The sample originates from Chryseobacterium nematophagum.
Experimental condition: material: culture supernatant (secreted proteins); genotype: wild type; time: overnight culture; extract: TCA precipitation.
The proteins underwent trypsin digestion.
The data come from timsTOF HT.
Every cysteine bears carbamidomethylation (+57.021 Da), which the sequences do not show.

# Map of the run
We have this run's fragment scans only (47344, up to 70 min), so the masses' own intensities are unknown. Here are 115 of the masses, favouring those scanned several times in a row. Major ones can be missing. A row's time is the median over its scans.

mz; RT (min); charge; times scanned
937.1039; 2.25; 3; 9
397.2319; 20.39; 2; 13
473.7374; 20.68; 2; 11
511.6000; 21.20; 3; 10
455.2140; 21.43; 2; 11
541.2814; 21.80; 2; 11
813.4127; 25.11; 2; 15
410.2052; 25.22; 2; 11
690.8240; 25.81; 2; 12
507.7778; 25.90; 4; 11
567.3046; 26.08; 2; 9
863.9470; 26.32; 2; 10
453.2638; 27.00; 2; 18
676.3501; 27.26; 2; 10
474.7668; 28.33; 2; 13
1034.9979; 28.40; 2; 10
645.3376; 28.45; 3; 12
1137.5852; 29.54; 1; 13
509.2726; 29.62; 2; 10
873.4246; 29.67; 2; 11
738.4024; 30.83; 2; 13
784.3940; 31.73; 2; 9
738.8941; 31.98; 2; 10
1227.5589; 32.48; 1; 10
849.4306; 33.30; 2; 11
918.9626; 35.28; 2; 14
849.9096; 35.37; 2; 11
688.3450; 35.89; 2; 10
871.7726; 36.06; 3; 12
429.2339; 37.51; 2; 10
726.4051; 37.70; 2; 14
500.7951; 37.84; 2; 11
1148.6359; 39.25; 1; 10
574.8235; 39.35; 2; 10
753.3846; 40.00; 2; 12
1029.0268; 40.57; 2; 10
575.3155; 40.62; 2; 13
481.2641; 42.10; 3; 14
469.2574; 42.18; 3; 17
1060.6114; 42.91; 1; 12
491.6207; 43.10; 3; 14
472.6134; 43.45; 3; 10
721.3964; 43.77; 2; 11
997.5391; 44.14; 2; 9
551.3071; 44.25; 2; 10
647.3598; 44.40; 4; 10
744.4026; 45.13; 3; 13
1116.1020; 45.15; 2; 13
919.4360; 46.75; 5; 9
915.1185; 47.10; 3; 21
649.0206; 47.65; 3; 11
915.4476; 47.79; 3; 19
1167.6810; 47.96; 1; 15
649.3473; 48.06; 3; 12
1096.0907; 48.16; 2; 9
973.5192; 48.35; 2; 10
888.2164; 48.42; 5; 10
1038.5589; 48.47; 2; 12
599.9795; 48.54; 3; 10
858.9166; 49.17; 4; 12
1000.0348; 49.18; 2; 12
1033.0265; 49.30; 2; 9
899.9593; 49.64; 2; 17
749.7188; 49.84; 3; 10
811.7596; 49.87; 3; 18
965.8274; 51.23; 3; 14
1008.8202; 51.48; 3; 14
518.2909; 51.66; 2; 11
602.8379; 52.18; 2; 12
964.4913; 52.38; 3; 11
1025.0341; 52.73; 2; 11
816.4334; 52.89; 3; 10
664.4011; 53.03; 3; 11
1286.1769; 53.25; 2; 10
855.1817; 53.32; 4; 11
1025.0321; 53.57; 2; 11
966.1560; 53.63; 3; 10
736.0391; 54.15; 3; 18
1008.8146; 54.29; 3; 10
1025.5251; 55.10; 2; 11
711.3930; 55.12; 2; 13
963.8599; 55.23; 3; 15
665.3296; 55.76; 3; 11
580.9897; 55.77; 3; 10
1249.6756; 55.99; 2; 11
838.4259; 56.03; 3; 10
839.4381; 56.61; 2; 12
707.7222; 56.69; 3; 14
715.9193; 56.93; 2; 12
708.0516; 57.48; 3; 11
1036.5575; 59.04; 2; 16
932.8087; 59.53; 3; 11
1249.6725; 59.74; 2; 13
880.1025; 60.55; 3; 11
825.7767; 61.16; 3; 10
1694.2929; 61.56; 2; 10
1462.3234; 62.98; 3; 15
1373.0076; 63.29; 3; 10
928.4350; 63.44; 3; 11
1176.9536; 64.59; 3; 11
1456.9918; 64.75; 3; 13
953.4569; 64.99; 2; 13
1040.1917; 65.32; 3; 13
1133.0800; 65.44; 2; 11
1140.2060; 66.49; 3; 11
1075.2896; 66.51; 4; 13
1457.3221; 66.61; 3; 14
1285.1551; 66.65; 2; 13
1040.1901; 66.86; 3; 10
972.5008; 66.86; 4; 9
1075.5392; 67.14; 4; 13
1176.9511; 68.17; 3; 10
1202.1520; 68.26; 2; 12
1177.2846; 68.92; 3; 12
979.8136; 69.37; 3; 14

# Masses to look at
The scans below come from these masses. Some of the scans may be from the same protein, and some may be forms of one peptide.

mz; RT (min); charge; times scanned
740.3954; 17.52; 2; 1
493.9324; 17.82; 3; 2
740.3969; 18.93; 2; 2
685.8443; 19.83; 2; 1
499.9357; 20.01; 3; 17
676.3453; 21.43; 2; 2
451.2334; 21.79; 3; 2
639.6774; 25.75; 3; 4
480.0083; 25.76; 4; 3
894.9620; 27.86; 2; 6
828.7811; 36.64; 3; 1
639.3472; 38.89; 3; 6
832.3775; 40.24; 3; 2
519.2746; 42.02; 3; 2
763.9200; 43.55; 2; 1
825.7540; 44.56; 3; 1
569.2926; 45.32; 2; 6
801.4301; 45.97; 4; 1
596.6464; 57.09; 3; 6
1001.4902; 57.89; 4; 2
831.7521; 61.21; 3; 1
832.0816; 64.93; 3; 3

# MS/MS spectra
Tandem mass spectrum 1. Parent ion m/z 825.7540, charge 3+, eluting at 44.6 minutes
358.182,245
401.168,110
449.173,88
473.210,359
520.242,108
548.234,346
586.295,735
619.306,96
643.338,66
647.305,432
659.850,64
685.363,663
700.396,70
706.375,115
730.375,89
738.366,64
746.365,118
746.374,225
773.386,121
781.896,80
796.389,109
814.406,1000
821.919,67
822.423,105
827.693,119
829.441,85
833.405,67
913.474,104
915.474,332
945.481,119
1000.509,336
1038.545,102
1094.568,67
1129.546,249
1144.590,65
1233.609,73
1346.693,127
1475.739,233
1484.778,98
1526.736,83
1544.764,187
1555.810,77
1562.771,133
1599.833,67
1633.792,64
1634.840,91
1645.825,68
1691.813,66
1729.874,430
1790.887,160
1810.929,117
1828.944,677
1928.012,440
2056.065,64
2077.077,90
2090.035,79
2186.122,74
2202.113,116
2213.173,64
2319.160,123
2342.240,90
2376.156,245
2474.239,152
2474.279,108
What each peak is:
814.406,y(8)
586.295,y(6)
1828.944,y(18)
685.363,y(7)
1928.012,y(19)
647.305,b(6)
1729.874,y(17)
473.210,y(5)
548.234,b(5)
1000.509,y(10)
1129.546,y(11)
2376.156,y(23)
358.182,y(4)
1475.739,b(14)
746.374,b(7)
1544.764,b(15)-H2O
1790.887,b(17)
1562.771,b(15)
1346.693,b(13)
2319.160,y(22)
945.481,b(18)++
1810.929,y(18)-H2O
401.168,b(4)
796.389,y(8)-H2O
520.242,a(5)
822.423,b(16)-H2O++
913.474,y(9)
1484.778,y(14)
619.306,a(6)
781.896,b(15)++
1555.810,y(15)
2186.122,y(21)-H2O
1233.609,b(12)
833.405,b(8)
821.919,y(16)++
738.366,b(14)++
Peptide: VGDEFVVSSAKNIESVEVIDGS[-18.0106]GR
Probability: 80%
Also possible: other (prob. 20%)

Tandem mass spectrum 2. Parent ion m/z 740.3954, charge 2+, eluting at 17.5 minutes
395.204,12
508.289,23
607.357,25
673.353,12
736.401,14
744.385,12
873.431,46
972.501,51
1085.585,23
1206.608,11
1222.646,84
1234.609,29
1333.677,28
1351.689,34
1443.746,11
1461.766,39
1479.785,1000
What each peak is:
1479.785,precursor
1222.646,y(11)
972.501,y(9)
873.431,y(8)
1351.689,y(12)
1234.609,b(11)
1333.677,b(12)
607.357,b(5)
1085.585,y(10)
508.289,b(4)
736.401,b(6)
673.353,y(6)
395.204,b(3)
744.385,y(7)
1206.608,a(11)
Peptide: KEHLVEAT[-18.0106]NTEVK
Probability: 35%
Also possible: KEHLVEATNT[-18.0106]EVK (prob. 35%); KEHLVEATNTE[-18.0106]VK (prob. 20%)
The peaks do not settle the modification site.

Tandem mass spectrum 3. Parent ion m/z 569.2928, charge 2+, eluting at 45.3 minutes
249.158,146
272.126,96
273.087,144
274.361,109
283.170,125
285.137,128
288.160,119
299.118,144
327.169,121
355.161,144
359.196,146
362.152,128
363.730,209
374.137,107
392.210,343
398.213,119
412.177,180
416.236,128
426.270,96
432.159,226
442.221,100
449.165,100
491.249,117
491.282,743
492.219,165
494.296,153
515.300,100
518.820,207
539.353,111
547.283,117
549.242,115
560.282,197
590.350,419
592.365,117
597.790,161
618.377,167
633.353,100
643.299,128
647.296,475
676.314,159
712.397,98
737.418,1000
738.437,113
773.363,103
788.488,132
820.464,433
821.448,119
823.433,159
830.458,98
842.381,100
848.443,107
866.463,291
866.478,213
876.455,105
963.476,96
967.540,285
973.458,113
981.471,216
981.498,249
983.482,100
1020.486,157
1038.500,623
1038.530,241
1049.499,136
What each peak is:
737.418,y(7)
491.282,y(5)
1038.500,y(10)
647.296,b(6)
590.350,y(6)
392.210,y(4)
866.463,y(8)
981.498,y(9)
560.282,precursor-H2O++
1020.486,y(10)-H2O
288.160,y(3)-NH3
491.249,y(9)++
973.458,b(10)-H2O
848.443,y(8)-H2O
449.165,internal GDEF
272.126,b(3)
963.476,y(9)-H2O
Peptide: VGDEFVVSSAK
Probability: 99%

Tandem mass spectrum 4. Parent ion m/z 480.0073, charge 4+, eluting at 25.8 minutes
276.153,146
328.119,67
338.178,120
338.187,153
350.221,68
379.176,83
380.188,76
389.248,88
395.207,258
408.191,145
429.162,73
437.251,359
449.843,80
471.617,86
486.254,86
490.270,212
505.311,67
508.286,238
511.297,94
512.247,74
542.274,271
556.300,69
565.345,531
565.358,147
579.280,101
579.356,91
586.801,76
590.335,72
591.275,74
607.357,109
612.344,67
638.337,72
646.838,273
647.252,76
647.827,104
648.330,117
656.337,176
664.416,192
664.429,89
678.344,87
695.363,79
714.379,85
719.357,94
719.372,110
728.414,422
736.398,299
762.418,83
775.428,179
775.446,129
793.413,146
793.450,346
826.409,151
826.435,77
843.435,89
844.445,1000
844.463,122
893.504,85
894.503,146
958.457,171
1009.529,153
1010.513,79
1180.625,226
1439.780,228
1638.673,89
What each peak is:
565.345,y(4)
437.251,y(3)
793.450,y(6)
736.398,b(6)
646.838,y(11)-H2O++
395.207,b(3)
508.286,b(4)
490.270,b(4)-H2O
664.416,y(5)
1009.529,y(8)
894.503,y(7)
775.446,y(6)-H2O
338.178,y(2)
719.372,b(6)-NH3
607.357,b(5)
590.335,b(5)-NH3
350.221,internal HLV
Peptide: KEHLVEATN[+0.9840]TEVKVYR
Probability: 95%

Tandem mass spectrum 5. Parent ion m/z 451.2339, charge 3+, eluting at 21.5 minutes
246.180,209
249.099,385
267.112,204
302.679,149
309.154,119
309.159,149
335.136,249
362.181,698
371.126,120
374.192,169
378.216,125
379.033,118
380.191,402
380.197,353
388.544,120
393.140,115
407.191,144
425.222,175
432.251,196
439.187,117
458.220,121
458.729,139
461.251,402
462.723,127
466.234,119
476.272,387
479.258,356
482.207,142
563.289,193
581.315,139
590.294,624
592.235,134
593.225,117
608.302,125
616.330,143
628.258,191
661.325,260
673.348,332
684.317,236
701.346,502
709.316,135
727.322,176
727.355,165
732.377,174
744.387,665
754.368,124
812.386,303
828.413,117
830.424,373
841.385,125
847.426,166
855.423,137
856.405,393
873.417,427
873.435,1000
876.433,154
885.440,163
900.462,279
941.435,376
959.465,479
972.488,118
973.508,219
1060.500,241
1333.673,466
What each peak is:
873.435,y(8)
362.181,b(3)-H2O
744.387,y(7)
590.294,b(5)-H2O
959.465,b(9)-H2O
380.191,b(3)
461.251,b(4)-H2O
856.405,y(8)-NH3
476.272,y(4)
249.099,b(2)-H2O
479.258,b(4)
673.348,y(6)
661.325,b(6)-H2O
246.180,y(2)
267.112,b(2)
727.355,y(7)-NH3
876.433,b(8)
855.423,y(8)-H2O
608.302,b(5)
972.488,y(9)
Peptide: EHLVEAT[-18.0106]NTEVK
Probability: 85%
Also possible: other (prob. 15%)

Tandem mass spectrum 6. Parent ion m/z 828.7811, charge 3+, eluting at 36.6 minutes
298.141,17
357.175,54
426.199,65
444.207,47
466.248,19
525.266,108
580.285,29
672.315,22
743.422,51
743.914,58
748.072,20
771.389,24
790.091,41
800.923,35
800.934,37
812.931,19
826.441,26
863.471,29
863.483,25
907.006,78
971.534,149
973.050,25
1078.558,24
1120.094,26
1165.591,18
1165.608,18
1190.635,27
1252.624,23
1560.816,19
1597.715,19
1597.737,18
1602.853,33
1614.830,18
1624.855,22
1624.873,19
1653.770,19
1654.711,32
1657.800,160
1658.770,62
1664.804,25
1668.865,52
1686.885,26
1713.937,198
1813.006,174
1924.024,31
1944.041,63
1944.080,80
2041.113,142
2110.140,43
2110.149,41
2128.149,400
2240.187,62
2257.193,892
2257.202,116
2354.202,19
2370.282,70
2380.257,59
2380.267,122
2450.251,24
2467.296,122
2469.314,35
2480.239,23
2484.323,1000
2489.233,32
What each peak is:
2484.323,precursor
2257.193,y(21)
2128.149,y(20)
1713.937,y(16)
1813.006,y(17)
971.534,y(18)++
2041.113,y(19)
525.266,b(5)-H2O
907.006,y(17)++
2370.282,y(22)
426.199,b(4)-H2O
2240.187,y(21)-NH3
357.175,b(3)
1668.865,b(16)
743.422,y(14)++
444.207,b(4)
2110.140,y(20)-H2O
800.934,y(15)++
1924.024,y(18)-H2O
1120.094,y(21)-H2O++
771.389,b(7)
672.315,b(6)
Peptide: NIESVEVIDGSGRVVNQIRGTNK
Probability: 90%

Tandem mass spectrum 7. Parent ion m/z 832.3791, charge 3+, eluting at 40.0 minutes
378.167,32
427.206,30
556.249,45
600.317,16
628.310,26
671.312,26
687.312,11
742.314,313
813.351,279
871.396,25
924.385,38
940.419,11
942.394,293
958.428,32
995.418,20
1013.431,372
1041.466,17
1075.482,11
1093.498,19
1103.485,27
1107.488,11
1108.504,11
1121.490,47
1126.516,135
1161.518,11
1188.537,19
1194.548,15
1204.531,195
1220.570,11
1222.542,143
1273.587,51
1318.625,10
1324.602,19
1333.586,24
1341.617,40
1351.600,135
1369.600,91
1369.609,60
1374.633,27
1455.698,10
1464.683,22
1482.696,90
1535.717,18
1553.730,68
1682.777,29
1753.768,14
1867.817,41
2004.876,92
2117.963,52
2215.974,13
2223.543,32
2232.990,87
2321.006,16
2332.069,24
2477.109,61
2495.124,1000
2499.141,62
What each peak is:
2495.124,precursor
1013.431,y(9)
742.314,y(6)
942.394,y(8)
813.351,y(7)
1204.531,b(10)-H2O
1222.542,b(10)
1126.516,y(10)
1351.600,b(11)-H2O
2004.876,y(17)
1482.696,b(12)
2232.990,y(19)
1553.730,b(13)
1369.609,b(11)
2117.963,y(18)
1273.587,y(11)
1121.490,b(9)
556.249,y(4)
1867.817,y(16)
1341.617,a(11)
924.385,y(8)-H2O
378.167,b(3)
958.428,b(8)
427.206,y(3)
1682.777,b(14)
1374.633,y(12)
1103.485,b(19)++
628.310,b(5)
871.396,b(7)
2332.069,y(20)
1464.683,b(12)-H2O
995.418,y(9)-H2O
1093.498,a(9)
1535.717,b(13)-H2O
2321.006,b(20)
600.317,a(5)
1194.548,a(10)
1753.768,y(15)
2215.974,y(19)-NH3
940.419,b(8)-H2O
1108.504,y(10)-H2O
Peptide: YVDLHNESYTFLAEAGEEHDR
Probability: 99%

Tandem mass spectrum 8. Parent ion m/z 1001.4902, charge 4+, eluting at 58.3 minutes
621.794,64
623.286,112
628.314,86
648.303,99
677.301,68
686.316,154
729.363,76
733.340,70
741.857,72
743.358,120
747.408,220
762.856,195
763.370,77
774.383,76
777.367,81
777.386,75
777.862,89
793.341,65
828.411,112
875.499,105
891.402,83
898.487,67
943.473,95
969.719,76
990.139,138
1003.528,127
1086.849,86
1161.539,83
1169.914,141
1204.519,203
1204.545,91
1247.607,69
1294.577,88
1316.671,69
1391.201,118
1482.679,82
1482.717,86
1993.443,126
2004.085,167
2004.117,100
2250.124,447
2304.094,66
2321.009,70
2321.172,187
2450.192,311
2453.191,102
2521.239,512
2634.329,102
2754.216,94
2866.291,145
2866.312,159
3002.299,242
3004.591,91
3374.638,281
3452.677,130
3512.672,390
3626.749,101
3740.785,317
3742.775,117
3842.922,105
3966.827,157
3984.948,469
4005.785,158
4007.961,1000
Against scan 7, this peptide measures about 1507.82 Da heavier. Recurring here: that scan's b(5), b(12) and b(20). Moved by the same mass: scan 7's y(6) to 2250.124 (y(18) here), y(7) to 2321.172 (y(19) here), y(8) to 2450.192 (y(20) here), y(9) to 2521.239 (y(21) here), y(10) to 2634.329 (y(22) here).
What each peak is:
2521.239,y(21)
2250.124,y(18)
3512.672,y(29)
3740.785,y(31)
2450.192,y(20)
747.408,y(6)
1204.519,b(10)-H2O
2321.172,y(19)
2866.291,b(24)
1391.201,y(23)++
3742.775,b(31)
875.499,y(7)
2634.329,y(22)
777.862,b(13)++ isotope
628.314,b(5)
1161.539,b(29)+++
1482.679,b(12)
777.367,b(13)++
774.383,y(19)+++
741.857,b(12)++
733.340,b(12)-NH3++
2321.009,b(20)
1247.607,y(31)+++
2304.094,y(19)-NH3
Peptide: YVDLHNESYTFLAEAGEEHDRFEIVYKPELFNK
Probability: 90%

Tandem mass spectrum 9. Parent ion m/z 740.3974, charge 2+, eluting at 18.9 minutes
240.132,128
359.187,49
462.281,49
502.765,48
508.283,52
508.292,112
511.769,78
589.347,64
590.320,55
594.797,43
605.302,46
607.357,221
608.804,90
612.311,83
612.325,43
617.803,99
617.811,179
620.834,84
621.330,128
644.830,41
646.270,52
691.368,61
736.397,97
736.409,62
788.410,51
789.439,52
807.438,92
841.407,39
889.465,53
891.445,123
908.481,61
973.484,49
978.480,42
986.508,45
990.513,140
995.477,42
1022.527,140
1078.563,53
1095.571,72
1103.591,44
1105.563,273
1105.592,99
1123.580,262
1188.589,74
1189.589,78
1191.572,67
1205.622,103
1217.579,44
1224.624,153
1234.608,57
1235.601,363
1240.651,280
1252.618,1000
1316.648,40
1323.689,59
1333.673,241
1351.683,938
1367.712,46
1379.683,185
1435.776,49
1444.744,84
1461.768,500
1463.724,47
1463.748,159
What each peak is: nothing assigned
Peptide: no confident match

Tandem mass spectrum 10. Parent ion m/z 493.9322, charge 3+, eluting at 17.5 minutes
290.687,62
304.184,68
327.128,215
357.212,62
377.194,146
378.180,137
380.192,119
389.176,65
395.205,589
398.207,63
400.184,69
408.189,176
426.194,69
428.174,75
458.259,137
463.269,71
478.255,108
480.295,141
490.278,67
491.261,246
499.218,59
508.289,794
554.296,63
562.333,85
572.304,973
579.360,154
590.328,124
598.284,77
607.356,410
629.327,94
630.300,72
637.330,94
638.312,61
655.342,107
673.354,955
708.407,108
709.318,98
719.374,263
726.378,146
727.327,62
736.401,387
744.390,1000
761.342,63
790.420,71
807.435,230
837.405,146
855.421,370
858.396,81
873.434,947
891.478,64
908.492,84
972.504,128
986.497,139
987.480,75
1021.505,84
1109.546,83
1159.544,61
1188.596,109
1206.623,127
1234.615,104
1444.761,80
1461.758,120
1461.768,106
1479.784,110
What each peak is:
744.390,y(7)
572.304,y(5)
673.354,y(6)
873.434,y(8)
508.289,b(4)
395.205,b(3)
607.356,b(5)
736.401,b(6)
855.421,y(8)-H2O
719.374,b(6)-NH3
491.261,b(4)-NH3
807.435,b(7)
327.128,internal NTE[-18.0106]
579.360,a(5)
726.378,y(7)-H2O
377.194,b(3)-H2O
480.295,a(4)
458.259,y(4)
378.180,b(3)-NH3
972.504,y(9)
1206.623,a(11)
590.328,b(5)-NH3
380.192,internal EHL
1479.784,precursor
708.407,a(6)
655.342,y(6)-H2O
1234.615,b(11)
908.492,b(8)
790.420,b(7)-NH3
304.184,b(5)++
490.278,b(4)-H2O
554.296,y(5)-H2O
357.212,y(3)
Peptide: KEHLVEATNTE[-18.0106]VK
Probability: 50%
Also possible: KEHLVEATNT[-18.0106]EVK (prob. 40%)
The peaks do not settle the modification site.

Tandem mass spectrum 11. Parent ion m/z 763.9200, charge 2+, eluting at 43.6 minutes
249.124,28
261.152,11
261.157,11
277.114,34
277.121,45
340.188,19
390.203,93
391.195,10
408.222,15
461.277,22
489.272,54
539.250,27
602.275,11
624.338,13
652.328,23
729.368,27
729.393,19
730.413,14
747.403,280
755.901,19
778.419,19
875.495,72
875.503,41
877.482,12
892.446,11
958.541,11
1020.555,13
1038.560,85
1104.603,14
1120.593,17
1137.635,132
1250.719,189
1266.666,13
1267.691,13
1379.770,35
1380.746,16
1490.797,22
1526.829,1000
Relative to scan 8, the neutral mass is about 2476.11 Da lighter. Recurring here: scan 8's y(6) and y(7). Shifted by that mass: that scan's b(31) to 1266.666 (b(10) here).
What each peak is:
1526.829,precursor
747.403,y(6)
1250.719,y(10)
1137.635,y(9)
390.203,b(3)
1038.560,y(8)
875.495,y(7)
489.272,b(4)
277.121,b(2)
1379.770,y(11)
249.124,a(2)
652.328,b(5)
461.277,a(4)
340.188,internal PEL
729.393,y(6)-H2O
1120.593,y(9)-NH3
1380.746,b(11)
408.222,y(3)
1020.555,y(8)-H2O
624.338,a(5)
1266.666,b(10)
877.482,b(7)
261.157,y(2)
391.195,y(3)-NH3
Peptide: FEIVYKPELFNK
Probability: 99%

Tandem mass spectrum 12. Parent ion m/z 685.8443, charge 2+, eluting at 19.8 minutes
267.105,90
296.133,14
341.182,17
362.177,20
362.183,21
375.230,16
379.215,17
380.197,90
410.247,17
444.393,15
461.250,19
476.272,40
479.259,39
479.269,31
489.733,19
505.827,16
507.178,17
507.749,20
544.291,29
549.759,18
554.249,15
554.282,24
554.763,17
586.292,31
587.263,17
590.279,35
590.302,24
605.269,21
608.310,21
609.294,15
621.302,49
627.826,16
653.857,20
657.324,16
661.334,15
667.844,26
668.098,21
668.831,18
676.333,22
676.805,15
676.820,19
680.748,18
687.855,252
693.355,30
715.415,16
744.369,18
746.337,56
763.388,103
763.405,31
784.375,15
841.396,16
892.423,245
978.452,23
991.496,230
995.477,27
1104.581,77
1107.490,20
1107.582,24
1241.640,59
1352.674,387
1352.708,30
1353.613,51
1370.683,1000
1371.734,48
Against scan 5, the neutral mass is about 18.99 Da heavier. Shared peaks include scan 5's b(2), b(3), b(4), b(5) and y(4). Shifted by that mass: that scan's y(7) to 763.388, y(8) to 892.423, y(9) to 991.496.
What each peak is:
1370.683,precursor
892.423,y(8)
991.496,y(9)
763.388,y(7)
380.197,b(3)
267.105,b(2)
1104.581,y(10)
1241.640,y(11)
476.272,y(4)
479.259,b(4)
590.302,b(5)-H2O
978.452,b(9)-H2O
362.183,b(3)-H2O
608.310,b(5)
1107.490,b(10)-H2O
489.733,b(9)-H2O++
461.250,b(4)-H2O
375.230,y(3)
661.334,b(6)-H2O
554.249,b(10)-H2O++
Peptide: EHLVEATN[+0.9840]TEVK
Probability: 95%

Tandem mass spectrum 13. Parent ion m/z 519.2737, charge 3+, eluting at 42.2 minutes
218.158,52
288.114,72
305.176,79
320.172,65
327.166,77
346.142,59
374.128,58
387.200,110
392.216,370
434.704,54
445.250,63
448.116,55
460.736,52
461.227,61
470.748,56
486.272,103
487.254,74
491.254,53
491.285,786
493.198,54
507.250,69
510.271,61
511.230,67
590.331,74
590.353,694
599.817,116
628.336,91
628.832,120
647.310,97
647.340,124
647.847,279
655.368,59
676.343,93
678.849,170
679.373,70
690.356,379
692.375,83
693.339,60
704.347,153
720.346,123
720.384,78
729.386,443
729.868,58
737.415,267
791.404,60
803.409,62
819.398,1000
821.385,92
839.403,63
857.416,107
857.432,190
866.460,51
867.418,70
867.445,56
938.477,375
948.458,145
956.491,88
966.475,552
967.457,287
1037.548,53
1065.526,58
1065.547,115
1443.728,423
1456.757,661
Against scan 3, the neutral mass is about 418.23 Da heavier. Recurring here: that scan's y(4), y(5), y(6), y(7), y(8) and y(9)++. Shifted by that mass: that scan's b(3) to 690.356 (b(6) here), b(6) to 1065.526 (b(9) here), y(10) to 1456.757 (y(13) here).
What each peak is:
819.398,b(7)
491.285,y(5)
590.353,y(6)
1456.757,y(13)
966.475,b(8)
690.356,b(6)
938.477,a(8)
392.216,y(4)
737.415,y(7)
948.458,b(8)-H2O
647.340,y(12)++
720.384,y(7)-NH3
320.172,internal YR
791.404,a(7)
1065.526,b(9)
491.254,y(9)++
1037.548,a(9)
866.460,y(8)
Peptide: VYRVGDEFVVSSAK
Probability: 99%

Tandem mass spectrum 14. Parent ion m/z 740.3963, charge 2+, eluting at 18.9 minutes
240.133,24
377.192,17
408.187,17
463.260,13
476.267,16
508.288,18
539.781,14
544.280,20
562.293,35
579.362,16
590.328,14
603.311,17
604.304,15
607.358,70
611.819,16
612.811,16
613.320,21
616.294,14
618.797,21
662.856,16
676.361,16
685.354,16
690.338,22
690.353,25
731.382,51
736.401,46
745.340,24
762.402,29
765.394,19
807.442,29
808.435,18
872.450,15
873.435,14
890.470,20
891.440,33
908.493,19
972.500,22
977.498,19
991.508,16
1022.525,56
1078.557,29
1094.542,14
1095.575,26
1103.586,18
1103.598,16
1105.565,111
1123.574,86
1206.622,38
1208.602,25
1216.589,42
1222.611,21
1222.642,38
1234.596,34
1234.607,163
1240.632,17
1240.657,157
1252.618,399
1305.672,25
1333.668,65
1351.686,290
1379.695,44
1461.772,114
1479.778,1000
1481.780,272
What each peak is: nothing assigned
Peptide: no confident match

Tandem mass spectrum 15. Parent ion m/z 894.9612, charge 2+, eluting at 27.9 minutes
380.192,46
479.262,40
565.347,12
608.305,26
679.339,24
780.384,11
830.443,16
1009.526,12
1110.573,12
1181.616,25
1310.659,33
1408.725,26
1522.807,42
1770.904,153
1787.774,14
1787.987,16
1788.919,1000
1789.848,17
Against scan 4, the neutral mass is about 128.09 Da lighter. Shared peaks include scan 4's y(4) and y(8). Moved by the same mass: that scan's b(4) to 380.192 (b(3) here), b(5) to 479.262 (b(4) here), b(6) to 608.305 (b(5) here).
What each peak is:
1788.919,precursor
380.192,b(3)
1522.807,y(13)
479.262,b(4)
1310.659,y(11)
608.305,b(5)
1181.616,y(10)
679.339,b(6)
830.443,y(14)++
1110.573,y(9)
565.347,y(4)
1009.526,y(8)
780.384,b(7)
Peptide: EHLVEATN[+0.9840]TEVKVYR
Probability: 85%
Also possible: other (prob. 15%)

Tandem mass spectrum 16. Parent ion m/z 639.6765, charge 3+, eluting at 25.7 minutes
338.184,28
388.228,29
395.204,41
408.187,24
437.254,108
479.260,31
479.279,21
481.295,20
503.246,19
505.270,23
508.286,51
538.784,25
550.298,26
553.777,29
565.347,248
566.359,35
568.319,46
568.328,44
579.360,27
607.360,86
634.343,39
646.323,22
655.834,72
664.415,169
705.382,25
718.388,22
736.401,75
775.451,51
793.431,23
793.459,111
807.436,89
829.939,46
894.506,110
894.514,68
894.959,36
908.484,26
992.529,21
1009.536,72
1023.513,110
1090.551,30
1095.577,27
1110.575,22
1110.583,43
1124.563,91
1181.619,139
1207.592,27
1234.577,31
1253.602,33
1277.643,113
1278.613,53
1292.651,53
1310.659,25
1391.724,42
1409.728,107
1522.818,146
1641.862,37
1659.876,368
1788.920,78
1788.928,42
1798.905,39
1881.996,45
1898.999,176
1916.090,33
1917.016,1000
Same neutral mass as scan 4, at another charge and at about the same time. Recurring here: scan 4's b(6), y(2), y(3), y(4), y(5), y(6), y(7) and y(8).
What each peak is:
1917.016,precursor
1659.876,y(14)
565.347,y(4)
664.415,y(5)
1522.818,y(13)
1181.619,y(10)
793.459,y(6)
1023.513,b(9)
894.506,y(7)
437.254,y(3)
1409.728,y(12)
1124.563,b(10)
807.436,b(7)
607.360,b(5)
1788.920,y(15)
736.401,b(6)
655.834,y(11)++
1009.536,y(8)
1292.651,y(11)-H2O
508.286,b(4)
775.451,y(6)-H2O
1391.724,y(12)-H2O
395.204,b(3)
1641.862,y(14)-H2O
894.959,y(15)++
1253.602,b(11)
479.260,internal EHLV
553.777,b(10)-H2O++
388.228,y(6)-H2O++
338.184,y(2)
579.360,a(5)
908.484,b(8)
1310.659,y(11)
505.270,y(8)++
718.388,b(6)-H2O
1110.575,y(9)
Peptide: KEHLVEATN[+0.9840]TEVKVYR
Probability: 99%

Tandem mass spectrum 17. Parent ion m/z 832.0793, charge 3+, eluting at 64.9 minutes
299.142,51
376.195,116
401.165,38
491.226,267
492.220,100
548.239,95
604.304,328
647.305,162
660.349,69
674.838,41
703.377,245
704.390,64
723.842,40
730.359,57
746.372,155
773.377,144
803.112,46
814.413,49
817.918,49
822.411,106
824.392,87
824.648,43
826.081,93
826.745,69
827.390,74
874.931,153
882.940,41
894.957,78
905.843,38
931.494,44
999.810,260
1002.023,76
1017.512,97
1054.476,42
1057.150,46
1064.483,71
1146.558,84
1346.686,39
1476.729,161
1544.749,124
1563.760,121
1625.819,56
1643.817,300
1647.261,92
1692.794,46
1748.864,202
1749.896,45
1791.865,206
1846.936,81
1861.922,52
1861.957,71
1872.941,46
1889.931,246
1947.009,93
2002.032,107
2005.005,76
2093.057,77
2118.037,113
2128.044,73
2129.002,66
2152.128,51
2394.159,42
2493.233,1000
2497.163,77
Compared with scan 3, this peptide measures about 1356.65 Da heavier. Recurring here: that scan's b(6). Shifted by that mass: that scan's y(4) to 1748.864 (y(17) here), y(6) to 1947.009 (y(19) here).
What each peak is:
604.304,y(6)
1643.817,y(16)-H2O
491.226,y(5)
703.377,y(7)
1791.865,b(17)
1748.864,y(17)
647.305,b(6)
1476.729,b(14)
746.372,b(7)
874.931,y(17)++
773.377,b(15)-H2O++
1563.760,b(15)
376.195,y(4)
822.411,y(16)-H2O++
548.239,b(5)
826.081,precursor-H2O+++
1947.009,y(19)
730.359,b(14)-NH3++
814.413,y(8)-H2O
1872.941,b(18)-H2O
931.494,y(9)
401.165,b(4)
Peptide: VGDEFVVSSAKN[+0.9840]IESVEVIDGSGR
Probability: 85%
Also possible: other (prob. 15%)

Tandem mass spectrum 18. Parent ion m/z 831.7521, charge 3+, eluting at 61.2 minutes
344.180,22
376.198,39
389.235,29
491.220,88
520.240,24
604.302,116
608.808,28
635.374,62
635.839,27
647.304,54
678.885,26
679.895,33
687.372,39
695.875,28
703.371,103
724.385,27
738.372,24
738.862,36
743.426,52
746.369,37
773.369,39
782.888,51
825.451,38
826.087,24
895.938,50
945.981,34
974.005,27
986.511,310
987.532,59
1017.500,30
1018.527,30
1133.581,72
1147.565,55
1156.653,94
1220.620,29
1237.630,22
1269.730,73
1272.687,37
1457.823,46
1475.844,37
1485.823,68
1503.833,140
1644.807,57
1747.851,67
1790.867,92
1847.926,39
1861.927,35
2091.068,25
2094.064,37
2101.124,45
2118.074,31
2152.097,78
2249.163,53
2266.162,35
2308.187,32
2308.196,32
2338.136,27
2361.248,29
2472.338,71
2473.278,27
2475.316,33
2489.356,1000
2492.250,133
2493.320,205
Compared with scan 17, this peptide measures about 0.98 Da lighter. Shared peaks include scan 17's b(6), b(7), y(4), y(5), y(6) and y(7). Shifted by that mass: scan 17's b(17) to 1790.867, y(17) to 1747.851.
What each peak is:
604.302,y(6)
703.371,y(7)
1790.867,b(17)
491.220,y(5)
1747.851,y(17)
1644.807,b(16)-NH3
1147.565,y(11)
647.304,b(6)
895.938,b(17)++
376.198,y(4)
773.369,b(15)-NH3++
746.369,b(7)
2118.074,b(20)
1018.527,y(10)
738.372,b(14)++
826.087,precursor-NH3+++
Peptide: VGDEFVVSSAKNIESVEVIDGSGR
Probability: 90%
Likely co-fragmented peptide: KLAASEKSEVIISFPNSEGILEK (3+), giving y(3) 389.235, y(9) 986.511, y(10) 1133.581, b(11) 1156.653, y(11) 1220.620, b(12) 1269.730, b(14) 1503.833, b(20) 2101.124, y(22) 2361.248

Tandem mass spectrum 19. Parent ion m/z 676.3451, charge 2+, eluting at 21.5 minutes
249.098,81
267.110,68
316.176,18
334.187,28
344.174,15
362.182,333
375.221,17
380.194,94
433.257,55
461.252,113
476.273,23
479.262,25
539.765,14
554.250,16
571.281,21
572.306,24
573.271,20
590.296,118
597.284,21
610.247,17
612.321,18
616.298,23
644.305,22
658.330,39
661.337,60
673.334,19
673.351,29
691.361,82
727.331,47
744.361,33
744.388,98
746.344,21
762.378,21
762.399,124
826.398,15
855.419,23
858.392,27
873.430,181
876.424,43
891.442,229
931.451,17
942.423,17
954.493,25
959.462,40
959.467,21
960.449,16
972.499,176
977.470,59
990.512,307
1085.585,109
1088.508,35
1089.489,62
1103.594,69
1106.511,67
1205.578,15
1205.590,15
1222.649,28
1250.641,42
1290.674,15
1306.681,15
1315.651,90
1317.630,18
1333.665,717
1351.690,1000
Same neutral mass as scan 5, in a different charge state and at about the same time. A modification may sit on another residue here, which would move the fragments between the two sites. Recurring here: scan 5's b(2), b(3), b(4), b(8), y(4), y(8) and y(9).
What each peak is:
1351.690,precursor
362.182,b(3)-H2O
873.430,y(8)
972.499,y(9)
762.399,y(7)
590.296,b(5)
461.252,b(4)-H2O
1085.585,y(10)
744.388,y(7)-H2O
380.194,b(3)
691.361,y(6)
249.098,b(2)-H2O
267.110,b(2)
1106.511,b(10)
1089.489,b(10)-NH3
661.337,b(6)
977.470,b(9)
876.424,b(8)
959.462,b(9)-H2O
1088.508,b(10)-H2O
744.361,b(7)-H2O
673.351,y(6)-H2O
1222.649,y(11)
954.493,y(9)-H2O
479.262,b(4)
572.306,y(5)-H2O
476.273,y(4)
855.419,y(8)-H2O
762.378,b(7)
375.221,y(3)
960.449,b(9)-NH3
1205.578,b(11)
Peptide: EHLVE[-18.0106]ATNTEVK
Probability: 90%

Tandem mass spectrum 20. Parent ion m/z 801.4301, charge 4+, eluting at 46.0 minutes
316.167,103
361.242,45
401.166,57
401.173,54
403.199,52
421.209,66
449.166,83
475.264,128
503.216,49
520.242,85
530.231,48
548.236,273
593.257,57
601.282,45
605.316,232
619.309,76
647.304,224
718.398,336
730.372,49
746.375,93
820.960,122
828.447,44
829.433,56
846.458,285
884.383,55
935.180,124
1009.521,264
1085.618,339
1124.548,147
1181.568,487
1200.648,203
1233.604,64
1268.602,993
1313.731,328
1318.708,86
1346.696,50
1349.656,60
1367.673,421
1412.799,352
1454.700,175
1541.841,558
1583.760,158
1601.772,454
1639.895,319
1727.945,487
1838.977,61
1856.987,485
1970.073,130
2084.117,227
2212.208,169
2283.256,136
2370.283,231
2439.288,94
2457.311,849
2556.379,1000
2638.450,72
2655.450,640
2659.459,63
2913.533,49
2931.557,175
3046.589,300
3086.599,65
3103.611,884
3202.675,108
Relative to scan 18, this peptide measures about 709.46 Da heavier. Shared peaks include that scan's b(6) and b(7). Shifted by that mass: scan 18's y(6) to 1313.731 (y(12) here), y(7) to 1412.799 (y(13) here), y(11) to 1856.987 (y(17) here), y(17) to 2457.311 (y(23) here).
What each peak is:
2556.379,y(24)
3103.611,y(29)
2457.311,y(23)
2655.450,y(25)
1541.841,y(14)
1727.945,y(16)
1856.987,y(17)
1412.799,y(13)
1085.618,y(10)
1313.731,y(12)
3046.589,y(28)
548.236,b(5)
2370.283,y(22)
2084.117,y(19)
647.304,b(6)
1200.648,y(11)
2931.557,y(27)
2212.208,y(20)
2283.256,y(21)
1970.073,y(18)
820.960,y(15)++
3202.675,precursor
2439.288,y(23)-H2O
746.375,b(7)
1318.708,a(13)
520.242,a(5)
449.166,internal GDEF
619.309,a(6)
3086.599,y(29)-NH3
1233.604,b(12)
1838.977,y(17)-H2O
401.166,b(4)
1346.696,b(13)
2913.533,y(27)-H2O
530.231,b(5)-H2O
Peptide: VGDEFVVSSAKNIESVEVIDGSGRVVNQIR
Probability: 99%

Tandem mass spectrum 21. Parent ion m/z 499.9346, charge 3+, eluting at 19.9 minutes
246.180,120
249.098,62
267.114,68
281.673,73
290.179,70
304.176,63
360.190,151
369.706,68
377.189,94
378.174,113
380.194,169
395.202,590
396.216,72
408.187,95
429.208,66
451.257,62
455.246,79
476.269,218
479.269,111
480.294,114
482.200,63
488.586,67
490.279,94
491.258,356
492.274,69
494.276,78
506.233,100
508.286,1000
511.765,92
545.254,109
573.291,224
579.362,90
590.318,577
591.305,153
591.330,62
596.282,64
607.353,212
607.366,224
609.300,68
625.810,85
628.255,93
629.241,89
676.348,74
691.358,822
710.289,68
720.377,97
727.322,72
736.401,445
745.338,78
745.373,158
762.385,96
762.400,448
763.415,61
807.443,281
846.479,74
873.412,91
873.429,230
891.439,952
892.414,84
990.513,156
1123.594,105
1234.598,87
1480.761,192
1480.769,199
Compared with scan 19, the neutral mass is about 146.11 Da heavier. The peaks in common include scan 19's y(4), y(6) and y(7). Shifted by that mass: scan 19's b(5) to 736.401 (b(6) here), b(6) to 807.443 (b(7) here), b(9) to 1123.594 (b(10) here).
What each peak is:
508.286,b(4)
891.439,y(8)
691.358,y(6)
395.202,b(3)
590.318,y(5)
762.400,y(7)
736.401,b(6)
491.258,b(4)-NH3
807.443,b(7)
873.429,y(8)-H2O
573.291,y(5)-NH3
476.269,y(4)
607.353,b(5)
380.194,internal EHL
745.373,y(7)-NH3
990.513,y(9)
360.190,b(6)-NH3++
246.180,y(2)
480.294,a(4)
378.174,b(3)-NH3
1123.594,b(10)
490.279,b(4)-H2O
377.189,b(3)-H2O
511.765,b(9)++
579.362,a(5)
1234.598,b(11)-H2O
676.348,b(12)++
304.176,b(5)++
Peptide: KEHLVEATNTEVK
Probability: 99%

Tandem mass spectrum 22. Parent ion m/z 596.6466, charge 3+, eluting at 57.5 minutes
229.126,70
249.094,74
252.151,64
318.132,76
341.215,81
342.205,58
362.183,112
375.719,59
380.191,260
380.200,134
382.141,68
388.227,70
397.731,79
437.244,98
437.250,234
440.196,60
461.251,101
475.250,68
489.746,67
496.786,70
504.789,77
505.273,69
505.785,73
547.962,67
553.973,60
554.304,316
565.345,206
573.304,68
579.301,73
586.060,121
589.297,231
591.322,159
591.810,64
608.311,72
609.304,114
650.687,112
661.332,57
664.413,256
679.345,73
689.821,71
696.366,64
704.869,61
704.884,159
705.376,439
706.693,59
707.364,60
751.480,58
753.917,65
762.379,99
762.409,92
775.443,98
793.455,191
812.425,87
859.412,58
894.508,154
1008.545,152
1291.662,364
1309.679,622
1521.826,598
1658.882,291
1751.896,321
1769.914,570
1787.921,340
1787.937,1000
Compared with scan 15, this peptide measures about 0.99 Da lighter. The peaks in common include scan 15's b(3), b(6) and y(4). Moved by the same mass: scan 15's y(8) to 1008.545, y(11) to 1309.679, y(13) to 1521.826.
What each peak is:
1309.679,y(11)
1521.826,y(13)
1291.662,y(11)-H2O
1787.921,precursor
1658.882,y(14)
380.191,b(3)
664.413,y(5)
437.250,y(3)
565.345,y(4)
793.455,y(6)
894.508,y(7)
1008.545,y(8)
362.183,b(3)-H2O
461.251,b(4)-H2O
762.379,b(7)-H2O
775.443,y(6)-H2O
679.345,b(6)
388.227,y(6)-H2O++
696.366,y(12)-NH3++
704.869,y(12)++
342.205,internal LVE
661.332,b(6)-H2O
Peptide: EHLVEATNTEVKVYR
Probability: 99%

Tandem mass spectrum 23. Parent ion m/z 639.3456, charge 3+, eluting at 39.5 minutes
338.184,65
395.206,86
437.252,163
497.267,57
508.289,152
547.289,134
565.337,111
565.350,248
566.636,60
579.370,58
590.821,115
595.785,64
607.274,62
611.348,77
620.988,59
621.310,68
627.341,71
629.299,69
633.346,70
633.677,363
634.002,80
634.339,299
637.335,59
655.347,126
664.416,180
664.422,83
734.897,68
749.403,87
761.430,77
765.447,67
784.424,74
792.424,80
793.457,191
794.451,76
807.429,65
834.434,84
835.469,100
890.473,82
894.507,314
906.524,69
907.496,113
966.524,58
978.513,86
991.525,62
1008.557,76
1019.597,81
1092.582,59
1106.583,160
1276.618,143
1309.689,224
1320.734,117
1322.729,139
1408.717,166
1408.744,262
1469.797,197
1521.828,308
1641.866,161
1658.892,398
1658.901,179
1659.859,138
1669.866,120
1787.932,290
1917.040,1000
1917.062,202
Relative to scan 4, this peptide measures about 0.99 Da lighter. Recurring here: scan 4's b(3), b(4), y(2), y(3), y(4), y(5), y(6) and y(7). Moved by the same mass: that scan's y(8) to 1008.557.
What each peak is:
1658.892,y(14)
633.677,precursor-NH3+++
894.507,y(7)
1521.828,y(13)
1787.932,y(15)
1408.744,y(12)
565.350,y(4)
1309.689,y(11)
793.457,y(6)
664.416,y(5)
437.252,y(3)
1641.866,y(14)-NH3
508.289,b(4)
655.347,y(11)++
590.821,y(10)++
395.206,b(3)
890.473,b(8)-H2O
761.430,y(13)++
1008.557,y(8)
633.346,precursor-H2O+++
338.184,y(2)
807.429,b(7)
991.525,y(8)-NH3
1092.582,y(9)-NH3
Peptide: KEHLVEATNTEVKVYR
Probability: 99%

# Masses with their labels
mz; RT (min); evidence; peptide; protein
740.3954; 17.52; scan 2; KEHLVEAT[-18.0106]NTEVK (site uncertain); T9SS C-terminal target domain-containing protein (A0A3M7LFJ5)
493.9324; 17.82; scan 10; KEHLVEATNTE[-18.0106]VK (site uncertain); T9SS C-terminal target domain-containing protein (A0A3M7LFJ5)
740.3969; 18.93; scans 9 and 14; not assigned; -
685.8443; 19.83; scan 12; EHLVEATN[+0.9840]TEVK; T9SS C-terminal target domain-containing protein (A0A3M7LFJ5)
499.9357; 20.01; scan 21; KEHLVEATNTEVK; T9SS C-terminal target domain-containing protein (A0A3M7LFJ5)
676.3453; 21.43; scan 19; EHLVE[-18.0106]ATNTEVK; T9SS C-terminal target domain-containing protein (A0A3M7LFJ5)
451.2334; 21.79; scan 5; EHLVEAT[-18.0106]NTEVK; T9SS C-terminal target domain-containing protein (A0A3M7LFJ5)
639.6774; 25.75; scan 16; KEHLVEATN[+0.9840]TEVKVYR; T9SS C-terminal target domain-containing protein (A0A3M7LFJ5)
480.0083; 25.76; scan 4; KEHLVEATN[+0.9840]TEVKVYR; T9SS C-terminal target domain-containing protein (A0A3M7LFJ5)
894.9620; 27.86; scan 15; EHLVEATN[+0.9840]TEVKVYR; T9SS C-terminal target domain-containing protein (A0A3M7LFJ5)
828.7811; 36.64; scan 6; NIESVEVIDGSGRVVNQIRGTNK; T9SS C-terminal target domain-containing protein (A0A3M7LFJ5)
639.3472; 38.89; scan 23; KEHLVEATNTEVKVYR; T9SS C-terminal target domain-containing protein (A0A3M7LFJ5)
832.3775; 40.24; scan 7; YVDLHNESYTFLAEAGEEHDR; T9SS C-terminal target domain-containing protein (A0A3M7LFJ5)
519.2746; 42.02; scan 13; VYRVGDEFVVSSAK; T9SS C-terminal target domain-containing protein (A0A3M7LFJ5)
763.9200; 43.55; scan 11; FEIVYKPELFNK; T9SS C-terminal target domain-containing protein (A0A3M7LFJ5)
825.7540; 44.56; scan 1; VGDEFVVSSAKNIESVEVIDGS[-18.0106]GR (uncertain); T9SS C-terminal target domain-containing protein (A0A3M7LFJ5), if the peptide is right
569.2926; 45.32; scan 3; VGDEFVVSSAK; T9SS C-terminal target domain-containing protein (A0A3M7LFJ5)
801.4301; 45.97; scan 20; VGDEFVVSSAKNIESVEVIDGSGRVVNQIR; T9SS C-terminal target domain-containing protein (A0A3M7LFJ5)
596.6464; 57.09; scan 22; EHLVEATNTEVKVYR; T9SS C-terminal target domain-containing protein (A0A3M7LFJ5)
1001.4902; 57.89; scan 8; YVDLHNESYTFLAEAGEEHDRFEIVYKPELFNK; T9SS C-terminal target domain-containing protein (A0A3M7LFJ5)
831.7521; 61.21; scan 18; VGDEFVVSSAKNIESVEVIDGSGR; T9SS C-terminal target domain-containing protein (A0A3M7LFJ5)
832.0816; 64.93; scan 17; VGDEFVVSSAKN[+0.9840]IESVEVIDGSGR; T9SS C-terminal target domain-containing protein (A0A3M7LFJ5)

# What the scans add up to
- Scans 2, 3, 4, 5, 6, 7, 8, 10, 11, 12, 13, 15, 16, 17, 18, 19, 20, 21, 22 and 23: 12 peptides of T9SS C-terminal target domain-containing protein (D1632_04965, A0A3M7LFJ5). These scans cover residues 695-777 of its 806 residues. Scan 1 may belong here too.